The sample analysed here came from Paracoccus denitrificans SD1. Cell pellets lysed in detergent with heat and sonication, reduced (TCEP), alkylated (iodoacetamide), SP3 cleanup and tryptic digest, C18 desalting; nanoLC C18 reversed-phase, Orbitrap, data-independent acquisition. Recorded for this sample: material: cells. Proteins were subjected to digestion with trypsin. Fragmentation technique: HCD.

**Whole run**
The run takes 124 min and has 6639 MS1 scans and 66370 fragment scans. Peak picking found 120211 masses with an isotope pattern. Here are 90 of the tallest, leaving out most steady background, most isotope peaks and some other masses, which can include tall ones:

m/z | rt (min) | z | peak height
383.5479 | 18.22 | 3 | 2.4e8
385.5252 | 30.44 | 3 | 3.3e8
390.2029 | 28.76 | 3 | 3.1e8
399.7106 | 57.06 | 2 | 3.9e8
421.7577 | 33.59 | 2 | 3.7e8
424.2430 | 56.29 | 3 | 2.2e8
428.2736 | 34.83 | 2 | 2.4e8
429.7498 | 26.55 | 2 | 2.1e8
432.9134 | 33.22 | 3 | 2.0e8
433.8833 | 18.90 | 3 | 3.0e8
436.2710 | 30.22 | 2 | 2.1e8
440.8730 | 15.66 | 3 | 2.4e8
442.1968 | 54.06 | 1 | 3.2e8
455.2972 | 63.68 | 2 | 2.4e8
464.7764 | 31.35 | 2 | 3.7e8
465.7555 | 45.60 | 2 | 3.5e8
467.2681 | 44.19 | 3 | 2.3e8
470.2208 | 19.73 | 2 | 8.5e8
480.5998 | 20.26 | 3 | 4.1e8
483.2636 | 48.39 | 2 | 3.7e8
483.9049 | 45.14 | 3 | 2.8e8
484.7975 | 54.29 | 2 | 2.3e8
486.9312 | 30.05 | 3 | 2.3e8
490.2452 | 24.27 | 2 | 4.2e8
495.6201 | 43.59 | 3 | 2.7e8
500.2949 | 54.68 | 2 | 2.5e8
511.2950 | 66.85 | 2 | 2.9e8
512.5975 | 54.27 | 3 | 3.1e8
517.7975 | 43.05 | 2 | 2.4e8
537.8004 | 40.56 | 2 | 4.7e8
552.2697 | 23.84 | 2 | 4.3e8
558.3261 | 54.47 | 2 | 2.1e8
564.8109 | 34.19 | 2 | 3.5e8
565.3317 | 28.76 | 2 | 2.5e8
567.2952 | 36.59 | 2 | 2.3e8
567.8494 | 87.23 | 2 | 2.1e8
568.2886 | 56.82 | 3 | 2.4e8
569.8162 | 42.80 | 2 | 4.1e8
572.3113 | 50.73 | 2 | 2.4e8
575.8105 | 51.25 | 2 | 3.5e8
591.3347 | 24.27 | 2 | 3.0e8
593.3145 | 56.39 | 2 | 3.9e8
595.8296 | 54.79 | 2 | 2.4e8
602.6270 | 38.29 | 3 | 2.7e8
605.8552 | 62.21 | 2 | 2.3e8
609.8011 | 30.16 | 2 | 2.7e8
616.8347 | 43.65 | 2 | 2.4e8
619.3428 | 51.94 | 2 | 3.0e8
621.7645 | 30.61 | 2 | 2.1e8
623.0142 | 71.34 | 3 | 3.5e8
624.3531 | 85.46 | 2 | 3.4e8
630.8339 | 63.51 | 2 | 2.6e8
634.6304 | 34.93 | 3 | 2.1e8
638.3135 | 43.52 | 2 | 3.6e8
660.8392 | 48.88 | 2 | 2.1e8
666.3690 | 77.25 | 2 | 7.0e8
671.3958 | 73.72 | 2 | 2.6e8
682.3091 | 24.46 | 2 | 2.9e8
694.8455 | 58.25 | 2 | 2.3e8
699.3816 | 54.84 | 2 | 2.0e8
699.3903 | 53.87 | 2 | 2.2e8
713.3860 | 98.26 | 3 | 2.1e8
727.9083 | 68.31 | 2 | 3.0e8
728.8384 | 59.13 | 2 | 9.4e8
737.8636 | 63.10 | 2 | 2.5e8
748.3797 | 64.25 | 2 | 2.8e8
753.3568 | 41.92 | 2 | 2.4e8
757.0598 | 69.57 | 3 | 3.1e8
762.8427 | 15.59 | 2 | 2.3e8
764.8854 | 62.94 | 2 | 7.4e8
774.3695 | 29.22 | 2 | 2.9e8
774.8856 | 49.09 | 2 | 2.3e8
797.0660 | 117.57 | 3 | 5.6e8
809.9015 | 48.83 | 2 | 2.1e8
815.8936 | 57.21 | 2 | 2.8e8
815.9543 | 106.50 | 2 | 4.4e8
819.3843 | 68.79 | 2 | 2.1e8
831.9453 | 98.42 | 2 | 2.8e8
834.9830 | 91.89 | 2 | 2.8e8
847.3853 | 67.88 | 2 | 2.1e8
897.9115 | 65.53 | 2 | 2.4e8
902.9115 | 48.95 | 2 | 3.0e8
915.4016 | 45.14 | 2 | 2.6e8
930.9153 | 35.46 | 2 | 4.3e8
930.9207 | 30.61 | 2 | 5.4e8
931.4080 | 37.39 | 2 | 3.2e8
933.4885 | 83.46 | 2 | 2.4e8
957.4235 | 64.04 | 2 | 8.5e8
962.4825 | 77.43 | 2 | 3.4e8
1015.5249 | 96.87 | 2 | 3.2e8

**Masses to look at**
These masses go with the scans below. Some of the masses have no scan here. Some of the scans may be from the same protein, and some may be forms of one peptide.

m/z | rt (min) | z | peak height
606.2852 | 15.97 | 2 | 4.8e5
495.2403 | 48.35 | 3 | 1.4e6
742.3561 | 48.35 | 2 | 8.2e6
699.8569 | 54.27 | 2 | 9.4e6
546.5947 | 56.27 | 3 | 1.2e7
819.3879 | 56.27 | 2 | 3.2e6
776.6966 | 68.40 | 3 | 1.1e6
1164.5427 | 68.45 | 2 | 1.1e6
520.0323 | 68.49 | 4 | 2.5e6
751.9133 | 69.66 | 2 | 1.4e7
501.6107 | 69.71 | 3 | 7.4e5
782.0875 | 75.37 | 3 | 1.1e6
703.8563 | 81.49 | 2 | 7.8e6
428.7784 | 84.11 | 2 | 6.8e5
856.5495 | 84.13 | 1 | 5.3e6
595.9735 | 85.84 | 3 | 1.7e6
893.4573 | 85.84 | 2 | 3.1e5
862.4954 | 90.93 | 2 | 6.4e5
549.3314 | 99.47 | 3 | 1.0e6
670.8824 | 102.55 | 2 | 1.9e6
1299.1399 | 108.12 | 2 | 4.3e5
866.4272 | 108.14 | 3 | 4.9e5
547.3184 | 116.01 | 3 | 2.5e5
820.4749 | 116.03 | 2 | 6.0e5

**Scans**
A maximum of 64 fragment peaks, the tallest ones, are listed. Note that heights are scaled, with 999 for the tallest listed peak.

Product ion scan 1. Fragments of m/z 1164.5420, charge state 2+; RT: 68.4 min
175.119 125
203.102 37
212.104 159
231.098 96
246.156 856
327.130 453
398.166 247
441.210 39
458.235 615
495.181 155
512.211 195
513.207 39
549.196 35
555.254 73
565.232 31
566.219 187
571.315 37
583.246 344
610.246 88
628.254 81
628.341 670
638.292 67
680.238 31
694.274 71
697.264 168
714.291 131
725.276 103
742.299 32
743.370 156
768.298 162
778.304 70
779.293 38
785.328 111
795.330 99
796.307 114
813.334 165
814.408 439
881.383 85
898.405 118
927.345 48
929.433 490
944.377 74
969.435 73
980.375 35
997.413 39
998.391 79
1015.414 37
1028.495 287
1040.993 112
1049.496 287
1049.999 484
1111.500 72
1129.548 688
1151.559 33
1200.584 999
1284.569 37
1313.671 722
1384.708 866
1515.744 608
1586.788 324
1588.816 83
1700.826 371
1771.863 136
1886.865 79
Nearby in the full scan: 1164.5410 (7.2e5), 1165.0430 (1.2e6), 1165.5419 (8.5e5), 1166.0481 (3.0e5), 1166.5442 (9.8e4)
Assignments:
y1: 175.119
y2: 246.156
y4: 458.235
y5: 571.315
y6: 628.341
y7: 743.370
y8: 814.408
y9: 929.433
y10: 1028.495
y11: 1129.548
y12: 1200.584
y13: 1313.671
y14: 1384.708
y15: 1515.744
y16: 1586.788
y17: 1700.826
y18: 1771.863
y21(2+): 1049.496
b2: 231.098
b6: 628.254
b7: 742.299
b8: 813.334
b9: 944.377
b10: 1015.414
y4-NH3: 441.210
y21-NH3(2+): 1040.993
b6-H2O: 610.246
b7-NH3: 725.276
b8-H2O: 795.330
b8-NH3: 796.307
b9-NH3: 927.345
b10-H2O: 997.413
b10-NH3: 998.391
a2: 203.102
internal PN: 212.104
internal PND: 327.130
internal PNDA: 398.166
internal PNDAN: 512.211
internal PNDANA: 583.246
y21(2+) M+1: 1049.999
Proposed peptide: TEPNDANAMALATVDADGLPDAR [near certain]
Source protein: Pyridoxine/pyridoxamine 5'-phosphate oxidase (pdxH, A1B0C6)

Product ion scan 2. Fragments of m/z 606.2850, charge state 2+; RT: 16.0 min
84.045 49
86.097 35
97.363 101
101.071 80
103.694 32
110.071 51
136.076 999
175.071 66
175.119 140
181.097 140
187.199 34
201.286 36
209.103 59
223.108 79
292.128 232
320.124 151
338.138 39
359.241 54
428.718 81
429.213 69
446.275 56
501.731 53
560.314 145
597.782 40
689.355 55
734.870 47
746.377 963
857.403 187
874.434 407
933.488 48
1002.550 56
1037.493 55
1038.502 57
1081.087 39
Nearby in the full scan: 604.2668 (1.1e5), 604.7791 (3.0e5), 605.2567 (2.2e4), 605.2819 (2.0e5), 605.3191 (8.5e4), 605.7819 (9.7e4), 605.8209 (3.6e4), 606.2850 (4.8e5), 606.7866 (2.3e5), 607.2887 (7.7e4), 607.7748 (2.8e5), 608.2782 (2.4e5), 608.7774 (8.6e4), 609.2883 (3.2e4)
Assignments:
y1: 175.119
y3: 359.241
y4: 446.275
y5: 560.314
y6: 689.355
y7: 746.377
y8: 874.434
y9: 1037.493
b2: 175.071
b3: 338.138
y8-NH3: 857.403
y8-H2O(2+): 428.718
y8-NH3(2+): 429.213
b3-H2O: 320.124
internal YQ: 292.128
imm(E-H2O): 84.045
imm(L/I): 86.097
imm(Q): 101.071
imm(Y): 136.076
y9 M+1: 1038.502
Proposed peptide: SSYQGENSALR [near certain]
Source protein: Pyridoxine/pyridoxamine 5'-phosphate oxidase (pdxH, A1B0C6)

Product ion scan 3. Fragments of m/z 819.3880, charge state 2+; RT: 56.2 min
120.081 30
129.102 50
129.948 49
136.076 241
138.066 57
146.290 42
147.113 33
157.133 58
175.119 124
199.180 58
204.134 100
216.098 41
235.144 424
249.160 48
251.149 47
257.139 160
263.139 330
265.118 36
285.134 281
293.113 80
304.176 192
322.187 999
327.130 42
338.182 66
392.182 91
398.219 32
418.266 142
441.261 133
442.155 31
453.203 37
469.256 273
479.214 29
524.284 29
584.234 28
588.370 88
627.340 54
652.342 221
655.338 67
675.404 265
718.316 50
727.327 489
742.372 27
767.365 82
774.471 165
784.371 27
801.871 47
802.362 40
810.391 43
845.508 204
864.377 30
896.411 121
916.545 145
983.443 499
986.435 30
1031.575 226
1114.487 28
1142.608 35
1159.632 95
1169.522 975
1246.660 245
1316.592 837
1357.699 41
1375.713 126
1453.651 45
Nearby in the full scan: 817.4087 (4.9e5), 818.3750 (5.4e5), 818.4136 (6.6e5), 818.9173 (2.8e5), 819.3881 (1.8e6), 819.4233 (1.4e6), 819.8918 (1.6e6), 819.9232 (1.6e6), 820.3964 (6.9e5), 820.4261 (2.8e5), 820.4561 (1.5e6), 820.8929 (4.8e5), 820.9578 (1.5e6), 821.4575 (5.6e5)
Assignments:
y1: 175.119
y2: 338.182
y4: 524.284
y5: 652.342
y6: 767.365
y7: 896.411
y8: 983.443
y9: 1169.522
y10: 1316.592
y11: 1453.651
y11(2+): 727.327
b3: 322.187
b4: 469.256
b5: 655.338
b6: 742.372
b8: 986.435
b9: 1114.487
y11-H2O(2+): 718.316
b3-H2O: 304.176
a2: 157.133
a4: 441.261
a5: 627.340
p-H2O(2+): 810.391
internal QS: 216.098
internal LH: 251.149
internal HF-CO: 257.139
internal HF: 285.134
internal LHF: 398.219
imm(F): 120.081
imm(Y): 136.076
Proposed peptide: ALHFWSEDQSVYR [near certain]
Source protein: ErfK/YbiS/YcfS/YnhG family protein (Pden_2581, A1B574)
Probable second peptide in the scan: VYESQDAAVSGILTGK (2+, m/z 819.42): y1 147.113, y2 204.134, b2 263.139, b3 392.182, y4 418.266, b4 479.214, y6 588.370, y7 675.404, y8 774.471, y9 845.508, b8 864.377, y10 916.545, y11 1031.575, y12 1159.632, y13 1246.660, y14 1375.713

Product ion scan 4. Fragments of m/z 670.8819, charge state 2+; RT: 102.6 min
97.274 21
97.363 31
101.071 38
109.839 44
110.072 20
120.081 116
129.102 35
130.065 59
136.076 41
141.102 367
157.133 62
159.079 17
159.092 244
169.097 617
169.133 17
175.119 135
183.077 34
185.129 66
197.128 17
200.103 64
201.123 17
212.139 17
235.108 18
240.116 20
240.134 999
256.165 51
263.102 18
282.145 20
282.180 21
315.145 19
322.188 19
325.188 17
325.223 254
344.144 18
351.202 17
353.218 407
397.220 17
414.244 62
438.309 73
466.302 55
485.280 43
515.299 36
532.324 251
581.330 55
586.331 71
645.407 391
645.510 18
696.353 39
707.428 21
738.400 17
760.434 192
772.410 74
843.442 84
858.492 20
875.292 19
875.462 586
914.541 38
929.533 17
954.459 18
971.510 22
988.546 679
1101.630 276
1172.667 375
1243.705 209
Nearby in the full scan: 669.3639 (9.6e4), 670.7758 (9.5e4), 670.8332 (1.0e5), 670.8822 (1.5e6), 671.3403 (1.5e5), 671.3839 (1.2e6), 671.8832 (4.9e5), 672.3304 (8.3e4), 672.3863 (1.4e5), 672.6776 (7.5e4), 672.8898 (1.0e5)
Assignments: -
Proposed peptide: no confident match

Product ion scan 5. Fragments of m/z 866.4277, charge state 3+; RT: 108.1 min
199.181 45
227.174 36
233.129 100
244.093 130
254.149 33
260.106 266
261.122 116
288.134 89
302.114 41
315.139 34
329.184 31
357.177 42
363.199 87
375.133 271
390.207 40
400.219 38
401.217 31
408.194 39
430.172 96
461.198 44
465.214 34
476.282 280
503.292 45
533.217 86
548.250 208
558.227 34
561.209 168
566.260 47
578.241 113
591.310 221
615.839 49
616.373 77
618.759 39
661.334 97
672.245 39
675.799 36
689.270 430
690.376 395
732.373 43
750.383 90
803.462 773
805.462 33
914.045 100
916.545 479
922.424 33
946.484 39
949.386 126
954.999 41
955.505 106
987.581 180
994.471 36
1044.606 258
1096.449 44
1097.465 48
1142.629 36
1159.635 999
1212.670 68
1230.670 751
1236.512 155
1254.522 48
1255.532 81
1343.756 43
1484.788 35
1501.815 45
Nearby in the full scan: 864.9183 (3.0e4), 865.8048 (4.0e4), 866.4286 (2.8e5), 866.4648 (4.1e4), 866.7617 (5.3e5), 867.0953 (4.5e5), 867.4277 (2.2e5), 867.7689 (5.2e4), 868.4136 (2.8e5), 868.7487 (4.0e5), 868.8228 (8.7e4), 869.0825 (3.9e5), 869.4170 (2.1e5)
Assignments:
y3: 363.199
y4: 476.282
y5: 591.310
y6: 690.376
y7: 803.462
y8: 916.545
y9: 987.581
y10: 1044.606
y11: 1159.635
y12: 1230.670
y12(2+): 615.839
y13: 1343.756
y15: 1501.815
y18(2+): 954.999
b2: 260.106
b3: 375.133
b4: 561.209
b5: 689.270
b7: 949.386
b8: 1096.449
b10: 1254.522
y12-H2O: 1212.670
y15-NH3: 1484.788
y18-NH3(2+): 946.484
b5-NH3: 672.245
b10-H2O: 1236.512
a4: 533.217
internal IL-CO: 199.181
internal IL: 227.174
internal PY-CO: 233.129
internal QD: 244.093
internal PY: 261.122
internal DW: 302.114
internal LAN[Deamidated]G: 357.177
internal PYF: 408.194
internal QDW: 430.172
internal PYFG: 465.214
internal QDWQ: 558.227
internal PYFGT: 566.260
Proposed peptide: MQDWQPYFGTLAN[Deamidated]GAILVDLTSR [near certain]
Source protein: ErfK/YbiS/YcfS/YnhG family protein (Pden_2581, A1B574)

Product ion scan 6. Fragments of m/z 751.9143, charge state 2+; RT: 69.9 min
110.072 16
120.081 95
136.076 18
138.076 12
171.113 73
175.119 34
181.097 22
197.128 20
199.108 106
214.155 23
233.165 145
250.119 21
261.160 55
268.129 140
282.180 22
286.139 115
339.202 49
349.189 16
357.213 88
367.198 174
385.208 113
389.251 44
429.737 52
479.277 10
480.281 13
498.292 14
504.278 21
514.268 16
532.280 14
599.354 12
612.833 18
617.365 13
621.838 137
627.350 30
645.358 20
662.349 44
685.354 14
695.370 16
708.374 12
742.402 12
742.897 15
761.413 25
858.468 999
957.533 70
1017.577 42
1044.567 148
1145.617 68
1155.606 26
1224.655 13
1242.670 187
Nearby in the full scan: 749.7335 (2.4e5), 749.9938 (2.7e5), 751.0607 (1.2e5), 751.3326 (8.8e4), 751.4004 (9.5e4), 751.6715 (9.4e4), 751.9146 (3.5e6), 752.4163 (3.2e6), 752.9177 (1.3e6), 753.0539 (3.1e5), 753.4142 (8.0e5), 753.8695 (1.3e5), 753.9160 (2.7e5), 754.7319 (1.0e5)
Assignments:
y1: 175.119
y3: 389.251
y4: 504.278
y6: 662.349
y7: 761.413
y8: 858.468
y8(2+): 429.737
y9: 957.533
y9(2+): 479.277
y10: 1044.567
y11: 1145.617
y12: 1242.670
y12(2+): 621.838
y13(2+): 695.370
b2: 261.160
b6: 645.358
y12-H2O: 1224.655
y12-H2O(2+): 612.833
b6-H2O: 627.350
a2: 233.165
a6: 617.365
internal PT-CO: 171.113
internal PT-H2O: 181.097
internal VP: 197.128
internal PT: 199.108
internal PTS-H2O: 268.129
internal PTS: 286.139
internal PTSV: 385.208
imm(F): 120.081
Proposed peptide: LFPTSVPVSADLTR [near certain]
Source protein: ErfK/YbiS/YcfS/YnhG family protein (Pden_2581, A1B574)

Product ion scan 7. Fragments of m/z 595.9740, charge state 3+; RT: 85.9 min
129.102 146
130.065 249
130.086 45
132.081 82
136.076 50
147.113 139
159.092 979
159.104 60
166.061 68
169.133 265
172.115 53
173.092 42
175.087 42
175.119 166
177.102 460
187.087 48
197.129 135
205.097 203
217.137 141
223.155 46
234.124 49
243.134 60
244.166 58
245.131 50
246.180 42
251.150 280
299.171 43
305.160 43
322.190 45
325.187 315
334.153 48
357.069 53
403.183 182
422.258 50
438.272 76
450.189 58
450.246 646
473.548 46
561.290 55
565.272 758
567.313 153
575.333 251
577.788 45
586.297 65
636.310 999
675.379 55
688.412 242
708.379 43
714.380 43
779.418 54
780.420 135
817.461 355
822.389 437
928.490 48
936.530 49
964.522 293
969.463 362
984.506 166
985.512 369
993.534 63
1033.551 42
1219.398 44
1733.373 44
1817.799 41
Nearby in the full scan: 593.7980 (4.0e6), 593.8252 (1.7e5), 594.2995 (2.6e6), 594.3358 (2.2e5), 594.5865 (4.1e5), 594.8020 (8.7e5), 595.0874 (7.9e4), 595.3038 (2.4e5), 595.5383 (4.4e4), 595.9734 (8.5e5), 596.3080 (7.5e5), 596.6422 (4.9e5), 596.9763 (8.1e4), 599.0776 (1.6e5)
Assignments:
y1: 175.119
y2: 322.190
y4: 450.246
y5: 565.272
y6: 636.310
y7: 822.389
y8: 969.463
b2: 251.150
b5: 575.333
b6: 688.412
b7: 817.461
b8: 964.522
y2-NH3: 305.160
y7-NH3(2+): 403.183
a2: 223.155
a8: 936.530
internal PV-CO: 169.133
internal PV: 197.129
internal IE: 243.134
internal PVQ: 325.187
internal FW: 334.153
internal PVQI: 438.272
internal PVQIE: 567.313
internal PVQIEF: 714.380
imm(W): 159.092
Proposed peptide: IHPVQIEFWADGAFR [near certain]
Source protein: Pyridoxine/pyridoxamine 5'-phosphate oxidase (pdxH, A1B0C6)

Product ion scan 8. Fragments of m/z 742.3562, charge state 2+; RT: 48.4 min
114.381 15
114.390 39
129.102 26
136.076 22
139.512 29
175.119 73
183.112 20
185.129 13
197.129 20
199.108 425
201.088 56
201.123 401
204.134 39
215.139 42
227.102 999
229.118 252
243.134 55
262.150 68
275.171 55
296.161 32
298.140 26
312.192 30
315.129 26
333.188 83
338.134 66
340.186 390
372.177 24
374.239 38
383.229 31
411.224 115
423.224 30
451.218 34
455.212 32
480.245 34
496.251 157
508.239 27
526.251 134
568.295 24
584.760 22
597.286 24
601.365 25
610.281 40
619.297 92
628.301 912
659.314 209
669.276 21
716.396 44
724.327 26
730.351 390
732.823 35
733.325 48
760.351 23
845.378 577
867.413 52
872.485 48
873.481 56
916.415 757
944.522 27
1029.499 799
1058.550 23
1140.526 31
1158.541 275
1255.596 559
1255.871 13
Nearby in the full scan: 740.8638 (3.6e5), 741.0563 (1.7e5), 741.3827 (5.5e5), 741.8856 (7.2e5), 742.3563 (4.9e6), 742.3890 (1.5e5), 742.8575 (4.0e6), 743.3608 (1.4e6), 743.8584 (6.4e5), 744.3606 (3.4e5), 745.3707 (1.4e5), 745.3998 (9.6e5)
Assignments:
y1: 175.119
y2: 262.150
y3: 333.188
y4: 496.251
y5: 659.314
y6: 730.351
y7: 845.378
y8: 916.415
y9: 1029.499
y10: 1158.541
y11: 1255.596
y11(2+): 628.301
b2: 229.118
b4: 455.212
b5: 568.295
y10-H2O: 1140.526
y11-H2O(2+): 619.297
a2: 201.123
internal LA: 185.129
internal EP-CO: 199.108
internal EL-CO: 215.139
internal EP: 227.102
internal EL: 243.134
internal PEL: 340.186
internal PELA: 411.224
internal PELAD: 526.251
internal PELADA: 597.286
imm(Y): 136.076
Proposed peptide: VEPELADAYYASR [near certain]
Source protein: Pyridoxine/pyridoxamine 5'-phosphate oxidase (pdxH, A1B0C6)

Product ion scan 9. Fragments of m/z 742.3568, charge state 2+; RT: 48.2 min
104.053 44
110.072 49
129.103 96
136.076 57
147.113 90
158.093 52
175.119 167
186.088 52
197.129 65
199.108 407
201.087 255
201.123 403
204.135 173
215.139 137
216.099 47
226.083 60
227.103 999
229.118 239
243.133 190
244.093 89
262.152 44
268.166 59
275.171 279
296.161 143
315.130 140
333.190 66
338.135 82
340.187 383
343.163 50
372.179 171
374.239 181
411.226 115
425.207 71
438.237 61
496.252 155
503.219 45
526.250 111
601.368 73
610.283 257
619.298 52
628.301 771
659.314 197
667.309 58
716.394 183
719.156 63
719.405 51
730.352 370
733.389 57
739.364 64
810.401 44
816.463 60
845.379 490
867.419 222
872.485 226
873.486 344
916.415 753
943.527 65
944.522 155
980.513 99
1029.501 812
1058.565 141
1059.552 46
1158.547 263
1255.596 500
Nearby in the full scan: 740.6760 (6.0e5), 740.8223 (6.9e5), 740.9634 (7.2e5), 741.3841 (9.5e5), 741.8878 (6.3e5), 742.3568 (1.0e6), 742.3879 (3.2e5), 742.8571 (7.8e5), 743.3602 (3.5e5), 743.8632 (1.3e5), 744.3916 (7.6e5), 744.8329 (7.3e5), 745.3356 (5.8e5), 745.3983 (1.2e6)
Same precursor as scan 8 and at about the same time. The peaks in common include scan 8's y5, y6, y7, y8, y9, y10, y11 and y11(2+).
Assignments:
y1: 175.119
y2: 262.152
y3: 333.190
y4: 496.252
y5: 659.314
y6: 730.352
y7: 845.379
y8: 916.415
y9: 1029.501
y10: 1158.547
y11: 1255.596
y11(2+): 628.301
b2: 229.118
y1-NH3: 158.093
y11-H2O(2+): 619.298
a2: 201.123
internal EP-CO: 199.108
internal EL-CO: 215.139
internal EP: 227.103
internal EL: 243.133
internal PEL: 340.187
internal PELA: 411.226
internal PELAD: 526.250
imm(Y): 136.076
Proposed peptide: VEPELADAYYASR [near certain]
Source protein: Pyridoxine/pyridoxamine 5'-phosphate oxidase (pdxH, A1B0C6)

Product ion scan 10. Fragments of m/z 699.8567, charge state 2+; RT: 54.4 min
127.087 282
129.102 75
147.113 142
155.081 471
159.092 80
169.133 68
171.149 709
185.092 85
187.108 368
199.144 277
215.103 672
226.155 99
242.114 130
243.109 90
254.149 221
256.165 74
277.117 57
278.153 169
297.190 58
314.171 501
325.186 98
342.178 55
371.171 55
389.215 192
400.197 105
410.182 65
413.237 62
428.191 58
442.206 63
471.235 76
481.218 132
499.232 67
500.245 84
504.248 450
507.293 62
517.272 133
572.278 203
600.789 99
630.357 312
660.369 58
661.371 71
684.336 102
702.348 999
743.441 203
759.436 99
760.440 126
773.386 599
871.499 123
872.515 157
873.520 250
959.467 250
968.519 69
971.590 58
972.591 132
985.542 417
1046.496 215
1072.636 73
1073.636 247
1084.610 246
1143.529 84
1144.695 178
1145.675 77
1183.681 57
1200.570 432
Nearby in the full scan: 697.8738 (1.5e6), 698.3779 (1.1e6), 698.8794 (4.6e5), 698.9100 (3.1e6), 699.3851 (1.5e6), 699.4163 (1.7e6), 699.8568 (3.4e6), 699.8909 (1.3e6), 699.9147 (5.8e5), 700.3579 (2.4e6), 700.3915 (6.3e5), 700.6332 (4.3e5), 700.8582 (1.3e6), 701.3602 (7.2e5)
Assignments:
y1: 147.113
y2: 278.153
y4: 504.248
y6: 702.348
y7: 773.386
y8: 959.467
y9: 1046.496
y10(2+): 572.278
y11: 1200.570
y11(2+): 600.789
b2: 199.144
b3: 256.165
y1-H2O: 129.102
y6-H2O: 684.336
y8-H2O(2+): 471.235
a2: 171.149
internal GP-CO: 127.087
internal GP: 155.081
internal PS: 185.092
internal GPS: 242.114
internal VGP: 254.149
internal PSW: 371.171
internal GPSW: 428.191
internal PSWA: 442.206
imm(W): 159.092
Proposed peptide: VVGPSWAPTPEMK [near certain]
Source protein: ErfK/YbiS/YcfS/YnhG family protein (Pden_2581, A1B574)

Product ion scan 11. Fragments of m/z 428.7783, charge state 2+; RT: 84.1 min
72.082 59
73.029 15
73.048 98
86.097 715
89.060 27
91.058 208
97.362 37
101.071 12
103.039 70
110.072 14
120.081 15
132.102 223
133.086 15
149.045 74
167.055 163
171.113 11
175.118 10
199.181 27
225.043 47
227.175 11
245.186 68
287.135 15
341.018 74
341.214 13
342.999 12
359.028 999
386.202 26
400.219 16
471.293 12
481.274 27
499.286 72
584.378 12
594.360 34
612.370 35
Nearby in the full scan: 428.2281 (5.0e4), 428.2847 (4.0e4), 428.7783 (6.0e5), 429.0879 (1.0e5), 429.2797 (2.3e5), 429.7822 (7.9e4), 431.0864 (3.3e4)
Assignments:
y1: 132.102
y2: 245.186
b2: 171.113
b4: 400.219
b5: 499.286
b6: 612.370
y2-H2O: 227.175
b5-H2O: 481.274
b6-H2O: 594.360
a5: 471.293
a6: 584.378
internal GTQ: 287.135
internal GTQV: 386.202
imm(V): 72.082
imm(L/I): 86.097
imm(Q): 101.071
Proposed peptide: IGTQVLLI [near certain]
Source protein: ErfK/YbiS/YcfS/YnhG family protein (Pden_2581, A1B574)

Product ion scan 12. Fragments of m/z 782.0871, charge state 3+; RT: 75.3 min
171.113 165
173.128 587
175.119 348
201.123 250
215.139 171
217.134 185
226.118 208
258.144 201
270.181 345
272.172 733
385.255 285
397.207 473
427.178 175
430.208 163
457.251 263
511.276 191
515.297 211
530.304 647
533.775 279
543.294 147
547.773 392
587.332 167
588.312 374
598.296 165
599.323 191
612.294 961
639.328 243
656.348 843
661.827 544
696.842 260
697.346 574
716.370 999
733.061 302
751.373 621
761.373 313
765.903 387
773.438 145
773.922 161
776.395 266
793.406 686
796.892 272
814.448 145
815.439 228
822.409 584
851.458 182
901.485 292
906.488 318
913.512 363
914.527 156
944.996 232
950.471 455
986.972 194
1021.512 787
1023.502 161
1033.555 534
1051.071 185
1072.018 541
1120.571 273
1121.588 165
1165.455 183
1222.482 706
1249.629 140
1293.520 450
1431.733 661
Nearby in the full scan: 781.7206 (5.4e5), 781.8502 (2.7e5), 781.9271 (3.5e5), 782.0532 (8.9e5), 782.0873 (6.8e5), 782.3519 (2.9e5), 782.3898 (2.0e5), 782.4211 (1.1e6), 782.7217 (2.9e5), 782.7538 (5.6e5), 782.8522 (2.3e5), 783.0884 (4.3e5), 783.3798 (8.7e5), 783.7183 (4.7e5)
Assignments:
y1: 175.119
y5: 457.251
y7: 599.323
y8: 656.348
y9: 793.406
y9(2+): 397.207
y10: 906.488
y15: 1431.733
y15(2+): 716.370
y16(2+): 765.903
y17(2+): 815.439
y19(2+): 901.485
y23(3+): 733.061
b4: 430.208
b5: 543.294
b8: 814.448
b9: 913.512
b11-H2O: 1121.588
a2: 217.134
a5: 515.297
internal APG: 226.118
internal AVV: 270.181
Proposed peptide: FPQGLTAVVPEAEVIHGAAPGAGR [very likely]
Source protein: Glycosyl transferase, family 2 (Pden_2298, A1B4E5)
Probable second peptide in the scan: SLGLEDRWHEVAQAYAEVNR (3+, m/z 781.72): b2 201.123, b3 258.144, y5 588.312, y6 751.373, y7 822.409, y8 950.471, y9 1021.512, y10 1120.571

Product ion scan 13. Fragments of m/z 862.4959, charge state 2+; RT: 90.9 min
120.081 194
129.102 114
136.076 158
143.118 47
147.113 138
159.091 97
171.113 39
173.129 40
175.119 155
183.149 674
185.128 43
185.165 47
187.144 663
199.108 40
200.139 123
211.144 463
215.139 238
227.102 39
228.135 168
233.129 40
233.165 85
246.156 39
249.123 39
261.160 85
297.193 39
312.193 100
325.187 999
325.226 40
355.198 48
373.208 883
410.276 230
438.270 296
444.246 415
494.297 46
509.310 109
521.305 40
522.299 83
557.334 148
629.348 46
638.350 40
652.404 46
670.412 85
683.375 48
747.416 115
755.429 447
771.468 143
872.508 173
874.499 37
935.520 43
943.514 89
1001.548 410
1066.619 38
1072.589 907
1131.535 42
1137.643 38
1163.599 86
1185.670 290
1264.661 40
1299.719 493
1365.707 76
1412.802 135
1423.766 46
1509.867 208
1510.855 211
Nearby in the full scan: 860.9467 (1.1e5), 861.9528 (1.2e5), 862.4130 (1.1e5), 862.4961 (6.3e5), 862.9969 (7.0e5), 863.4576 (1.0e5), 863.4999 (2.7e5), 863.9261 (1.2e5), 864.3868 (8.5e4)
Assignments:
y1: 147.113
y3: 373.208
y4: 444.246
y5: 557.334
y6: 670.412
y7: 771.468
y8: 872.508
y9: 1001.548
y10: 1072.589
y11: 1185.670
y12: 1299.719
y13: 1412.802
y14: 1509.867
y14(2+): 755.429
b2: 215.139
b3: 312.193
b6: 652.404
y1-H2O: 129.102
y3-H2O: 355.198
b5-H2O: 521.305
b5-NH3: 522.299
b9-H2O: 935.520
a2: 187.144
internal LP-CO: 183.149
internal IA: 185.128
internal PE-CO: 199.108
internal LN-CO: 200.139
internal LP: 211.144
internal PE: 227.102
internal LN: 228.135
internal PLN: 325.187
internal LPLN: 438.270
internal PLNIA: 509.310
internal PLNIAE: 638.350
Proposed peptide: TLPLNIAETTLLAPEK [near certain]
Source protein: Glycosyl transferase, family 2 (Pden_2298, A1B4E5)

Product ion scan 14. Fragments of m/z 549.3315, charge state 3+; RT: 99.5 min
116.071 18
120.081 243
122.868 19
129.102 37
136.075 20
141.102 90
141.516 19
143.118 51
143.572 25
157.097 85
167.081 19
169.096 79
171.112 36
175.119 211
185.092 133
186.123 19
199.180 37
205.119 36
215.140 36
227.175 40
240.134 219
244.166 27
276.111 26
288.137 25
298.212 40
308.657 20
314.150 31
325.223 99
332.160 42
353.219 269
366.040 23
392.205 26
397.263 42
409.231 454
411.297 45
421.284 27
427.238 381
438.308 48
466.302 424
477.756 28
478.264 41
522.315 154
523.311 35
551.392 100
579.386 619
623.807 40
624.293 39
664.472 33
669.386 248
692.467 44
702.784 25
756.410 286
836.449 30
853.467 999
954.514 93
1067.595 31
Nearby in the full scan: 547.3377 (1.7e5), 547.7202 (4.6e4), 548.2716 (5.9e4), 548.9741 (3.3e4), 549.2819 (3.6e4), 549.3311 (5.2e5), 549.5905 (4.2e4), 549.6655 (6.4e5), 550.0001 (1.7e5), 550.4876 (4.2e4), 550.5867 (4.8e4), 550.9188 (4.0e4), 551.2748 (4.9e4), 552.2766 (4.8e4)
Assignments:
y1: 175.119
y3: 409.231
y3(2+): 205.119
y4: 522.315
y5: 669.386
y6: 756.410
y7: 853.467
y7(2+): 427.238
y8: 954.514
y8(2+): 477.756
y9: 1067.595
b2: 169.096
b3: 240.134
b4: 353.219
b5: 466.302
b6: 579.386
b7: 692.467
y3-NH3: 392.205
y7-NH3: 836.449
a2: 141.102
a4: 325.223
a5: 438.308
a6: 551.392
a7: 664.472
internal PS-CO: 157.097
internal PS-H2O: 167.081
internal PS: 185.092
internal LL-CO: 199.180
internal LT: 215.140
internal LL: 227.175
internal ALL: 298.212
internal PSF-H2O: 314.150
internal PSF: 332.160
internal ALLL: 411.297
imm(F): 120.081
Proposed peptide: PAALLLLTPSFLPHR [near certain]
Source protein: Glycosyl transferase, family 2 (Pden_2298, A1B4E5)

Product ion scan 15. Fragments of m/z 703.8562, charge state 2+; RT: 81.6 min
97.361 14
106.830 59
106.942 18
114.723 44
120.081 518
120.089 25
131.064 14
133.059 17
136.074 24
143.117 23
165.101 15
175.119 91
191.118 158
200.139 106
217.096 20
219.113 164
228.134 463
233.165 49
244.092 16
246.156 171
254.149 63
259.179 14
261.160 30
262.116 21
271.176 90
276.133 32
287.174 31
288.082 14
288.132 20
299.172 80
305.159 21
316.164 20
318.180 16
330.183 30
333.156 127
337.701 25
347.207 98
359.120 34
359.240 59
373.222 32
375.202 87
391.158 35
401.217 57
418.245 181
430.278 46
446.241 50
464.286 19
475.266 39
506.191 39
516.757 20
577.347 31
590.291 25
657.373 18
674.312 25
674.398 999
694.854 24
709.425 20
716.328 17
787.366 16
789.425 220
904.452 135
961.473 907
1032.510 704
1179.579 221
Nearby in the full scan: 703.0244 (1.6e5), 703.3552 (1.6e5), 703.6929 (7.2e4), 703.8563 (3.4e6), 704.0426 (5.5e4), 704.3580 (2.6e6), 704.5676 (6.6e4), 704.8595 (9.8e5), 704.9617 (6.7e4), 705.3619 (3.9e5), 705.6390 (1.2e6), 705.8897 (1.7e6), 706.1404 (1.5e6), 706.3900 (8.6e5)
Assignments:
y1: 175.119
y2: 246.156
y3: 359.240
y4: 430.278
y5: 577.347
y6: 674.398
y7: 789.425
y8: 904.452
y9: 961.473
y10: 1032.510
y10(2+): 516.757
y11: 1179.579
y11(2+): 590.291
b3: 228.134
b4: 375.202
b5: 446.241
y6-NH3: 657.373
a3: 200.139
a4: 347.207
a5: 418.245
p-H2O(2+): 694.854
internal FA-CO: 191.118
internal FA: 219.113
internal IF-CO: 233.165
internal AGD: 244.092
internal IF: 261.160
internal FAG: 276.133
internal GDD: 288.082
internal PFA: 316.164
internal GIF: 318.180
internal AGDD: 359.120
internal FAGD: 391.158
imm(F): 120.081
Proposed peptide: GGIFAGDDPFAIAR [near certain]
Source protein: Pyridoxine/pyridoxamine 5'-phosphate oxidase (pdxH, A1B0C6)

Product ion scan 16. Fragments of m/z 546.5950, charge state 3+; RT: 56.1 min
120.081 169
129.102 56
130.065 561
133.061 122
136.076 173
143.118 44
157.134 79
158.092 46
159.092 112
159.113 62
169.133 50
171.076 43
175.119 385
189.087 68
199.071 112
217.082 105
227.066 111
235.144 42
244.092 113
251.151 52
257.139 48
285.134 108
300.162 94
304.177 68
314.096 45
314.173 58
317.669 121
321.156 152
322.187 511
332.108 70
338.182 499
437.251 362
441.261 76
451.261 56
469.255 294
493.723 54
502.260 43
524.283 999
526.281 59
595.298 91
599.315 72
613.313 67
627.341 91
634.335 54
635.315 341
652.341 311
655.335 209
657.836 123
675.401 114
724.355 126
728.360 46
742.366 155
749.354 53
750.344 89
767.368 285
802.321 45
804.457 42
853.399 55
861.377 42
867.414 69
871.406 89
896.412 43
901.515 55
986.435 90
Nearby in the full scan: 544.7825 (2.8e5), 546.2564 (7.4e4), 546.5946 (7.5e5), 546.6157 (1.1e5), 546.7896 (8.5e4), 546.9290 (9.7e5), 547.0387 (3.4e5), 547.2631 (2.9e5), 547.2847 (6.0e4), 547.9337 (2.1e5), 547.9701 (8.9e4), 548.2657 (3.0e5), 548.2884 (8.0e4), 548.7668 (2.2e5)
Same neutral mass as scan 3, at another charge and at about the same time. The peaks in common include scan 3's b6, b8, y1, y2, y4, y5, y6 and y7.
Assignments:
y1: 175.119
y2: 338.182
y3: 437.251
y4: 524.283
y5: 652.341
y6: 767.368
y7: 896.412
b3: 322.187
b4: 469.255
b5: 655.335
b6: 742.366
b7: 871.406
b8: 986.435
b8(2+): 493.723
y1-NH3: 158.092
y2-NH3: 321.156
y5-H2O: 634.335
y5-NH3: 635.315
y5-H2O(2+): 317.669
y6-H2O: 749.354
y6-NH3: 750.344
b3-H2O: 304.177
b6-H2O: 724.355
b7-H2O: 853.399
a2: 157.134
a4: 441.261
a5: 627.341
internal SE-CO: 189.087
internal SE-H2O: 199.071
internal SE: 217.082
internal DQ: 244.092
internal LH: 251.151
internal HF-CO: 257.139
internal HF: 285.134
internal SED-H2O: 314.096
internal SED: 332.108
imm(F): 120.081
imm(Y): 136.076
imm(W): 159.092
Proposed peptide: ALHFWSEDQSVYR [near certain]
Source protein: ErfK/YbiS/YcfS/YnhG family protein (Pden_2581, A1B574)

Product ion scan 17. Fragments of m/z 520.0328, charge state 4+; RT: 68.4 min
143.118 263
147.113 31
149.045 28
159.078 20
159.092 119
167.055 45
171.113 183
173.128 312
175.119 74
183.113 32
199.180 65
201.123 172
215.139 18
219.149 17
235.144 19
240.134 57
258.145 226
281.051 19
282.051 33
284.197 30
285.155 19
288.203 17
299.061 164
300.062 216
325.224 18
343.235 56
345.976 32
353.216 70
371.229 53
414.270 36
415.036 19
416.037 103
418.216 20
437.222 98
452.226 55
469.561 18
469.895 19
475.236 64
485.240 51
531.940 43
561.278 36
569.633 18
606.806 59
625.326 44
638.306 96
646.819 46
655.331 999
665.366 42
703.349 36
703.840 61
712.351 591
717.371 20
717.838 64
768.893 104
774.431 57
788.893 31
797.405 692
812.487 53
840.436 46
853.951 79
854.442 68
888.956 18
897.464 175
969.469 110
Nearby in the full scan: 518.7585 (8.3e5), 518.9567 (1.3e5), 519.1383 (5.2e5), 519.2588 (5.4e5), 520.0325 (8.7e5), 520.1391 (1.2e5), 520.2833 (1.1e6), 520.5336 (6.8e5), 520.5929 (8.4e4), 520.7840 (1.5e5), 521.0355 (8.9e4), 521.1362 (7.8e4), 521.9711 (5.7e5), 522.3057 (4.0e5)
Assignments:
y1: 175.119
y4: 452.226
y5: 638.306
y8: 969.469
y8(2+): 485.240
y10(2+): 606.806
y11(2+): 655.331
y11(3+): 437.222
y12(2+): 712.351
y12(3+): 475.236
y13(2+): 768.893
y14(2+): 797.405
y14(3+): 531.940
y15(2+): 853.951
y15(3+): 569.633
y16(2+): 897.464
b2: 171.113
b3: 284.197
b4: 371.229
y11-NH3(2+): 646.819
y12-H2O(2+): 703.349
y12-NH3(2+): 703.840
y14-NH3(2+): 788.893
y16-NH3(2+): 888.956
b4-H2O: 353.216
a2: 143.118
a4: 343.235
internal IS-CO: 173.128
internal IS-H2O: 183.113
internal IS: 201.123
internal GIS-H2O: 240.134
internal GIS: 258.145
internal GLN: 285.155
imm(W): 159.092
Proposed peptide: LGISLGLNPSRPPHWGGYR [near certain]
Source protein: Pyridoxine/pyridoxamine 5'-phosphate oxidase (pdxH, A1B0C6)

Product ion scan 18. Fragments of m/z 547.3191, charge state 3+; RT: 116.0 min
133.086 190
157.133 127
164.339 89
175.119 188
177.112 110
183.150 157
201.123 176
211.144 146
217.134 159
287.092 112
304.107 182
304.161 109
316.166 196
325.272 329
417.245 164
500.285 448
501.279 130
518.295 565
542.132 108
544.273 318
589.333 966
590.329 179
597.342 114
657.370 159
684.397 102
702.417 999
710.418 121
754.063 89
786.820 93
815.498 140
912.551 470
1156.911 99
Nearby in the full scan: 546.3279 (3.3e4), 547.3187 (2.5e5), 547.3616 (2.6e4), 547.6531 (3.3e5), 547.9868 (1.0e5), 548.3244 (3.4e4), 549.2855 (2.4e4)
Assignments:
y1: 175.119
y2: 304.161
y3: 417.245
y4: 518.295
y5: 589.333
y6: 702.417
y7: 815.498
y8: 912.551
b5: 544.273
b6: 657.370
y4-H2O: 500.285
y6-H2O: 684.397
a2: 201.123
internal PI-CO: 183.150
internal PI: 211.144
internal PFA: 316.166
internal PFAIAP: 597.342
Proposed peptide: LDPFAIAPILATLER [near certain]
Source protein: Glycosyl transferase, family 2 (Pden_2298, A1B4E5)

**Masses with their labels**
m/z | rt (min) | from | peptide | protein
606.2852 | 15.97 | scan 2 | SSYQGENSALR | pdxH
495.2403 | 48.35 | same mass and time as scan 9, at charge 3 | VEPELADAYYASR | pdxH
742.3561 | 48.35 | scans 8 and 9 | VEPELADAYYASR | pdxH
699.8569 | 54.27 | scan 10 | VVGPSWAPTPEMK | ErfK/YbiS/YcfS/YnhG family protein (A1B574)
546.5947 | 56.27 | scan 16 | ALHFWSEDQSVYR | ErfK/YbiS/YcfS/YnhG family protein (A1B574)
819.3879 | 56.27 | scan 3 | ALHFWSEDQSVYR | ErfK/YbiS/YcfS/YnhG family protein (A1B574)
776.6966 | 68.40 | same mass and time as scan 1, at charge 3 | TEPNDANAMALATVDADGLPDAR | pdxH
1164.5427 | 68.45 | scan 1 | TEPNDANAMALATVDADGLPDAR | pdxH
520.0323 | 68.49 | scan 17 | LGISLGLNPSRPPHWGGYR | pdxH
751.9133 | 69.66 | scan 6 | LFPTSVPVSADLTR | ErfK/YbiS/YcfS/YnhG family protein (A1B574)
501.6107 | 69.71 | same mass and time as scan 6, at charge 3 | LFPTSVPVSADLTR | ErfK/YbiS/YcfS/YnhG family protein (A1B574)
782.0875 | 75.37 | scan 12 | FPQGLTAVVPEAEVIHGAAPGAGR | Glycosyl transferase, family 2 (A1B4E5)
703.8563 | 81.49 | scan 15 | GGIFAGDDPFAIAR | pdxH
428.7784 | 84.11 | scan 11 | IGTQVLLI | ErfK/YbiS/YcfS/YnhG family protein (A1B574)
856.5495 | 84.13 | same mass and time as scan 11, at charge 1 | IGTQVLLI | ErfK/YbiS/YcfS/YnhG family protein (A1B574)
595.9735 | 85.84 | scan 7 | IHPVQIEFWADGAFR | pdxH
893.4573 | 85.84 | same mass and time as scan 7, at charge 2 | IHPVQIEFWADGAFR | pdxH
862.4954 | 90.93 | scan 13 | TLPLNIAETTLLAPEK | Glycosyl transferase, family 2 (A1B4E5)
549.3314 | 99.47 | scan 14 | PAALLLLTPSFLPHR | Glycosyl transferase, family 2 (A1B4E5)
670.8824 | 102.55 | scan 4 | no label | -
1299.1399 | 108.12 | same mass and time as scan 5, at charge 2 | MQDWQPYFGTLAN[Deamidated]GAILVDLTSR | ErfK/YbiS/YcfS/YnhG family protein (A1B574)
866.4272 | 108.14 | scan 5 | MQDWQPYFGTLAN[Deamidated]GAILVDLTSR | ErfK/YbiS/YcfS/YnhG family protein (A1B574)
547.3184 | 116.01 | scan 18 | LDPFAIAPILATLER | Glycosyl transferase, family 2 (A1B4E5)
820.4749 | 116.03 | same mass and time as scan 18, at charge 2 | LDPFAIAPILATLER | Glycosyl transferase, family 2 (A1B4E5)

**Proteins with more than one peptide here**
- Scans 1, 2, 7, 8, 9, 15 and 17: 6 peptides of Pyridoxine/pyridoxamine 5'-phosphate oxidase (pdxH, A1B0C6). These scans cover residues 5-18, 27-49, 107-119, 149-182 and 192-202 of its 220 residues.
- Scans 3, 5, 6, 10, 11 and 16: 5 peptides of ErfK/YbiS/YcfS/YnhG family protein (Pden_2581, A1B574). These scans cover residues 73-122, 132-144 and 210-217 of its 217 residues.
- Scans 12, 13, 14 and 18: 4 peptides of Glycosyl transferase, family 2 (Pden_2298, A1B4E5). These scans cover residues 136-151, 196-219, 266-280 and 341-355 of its 402 residues.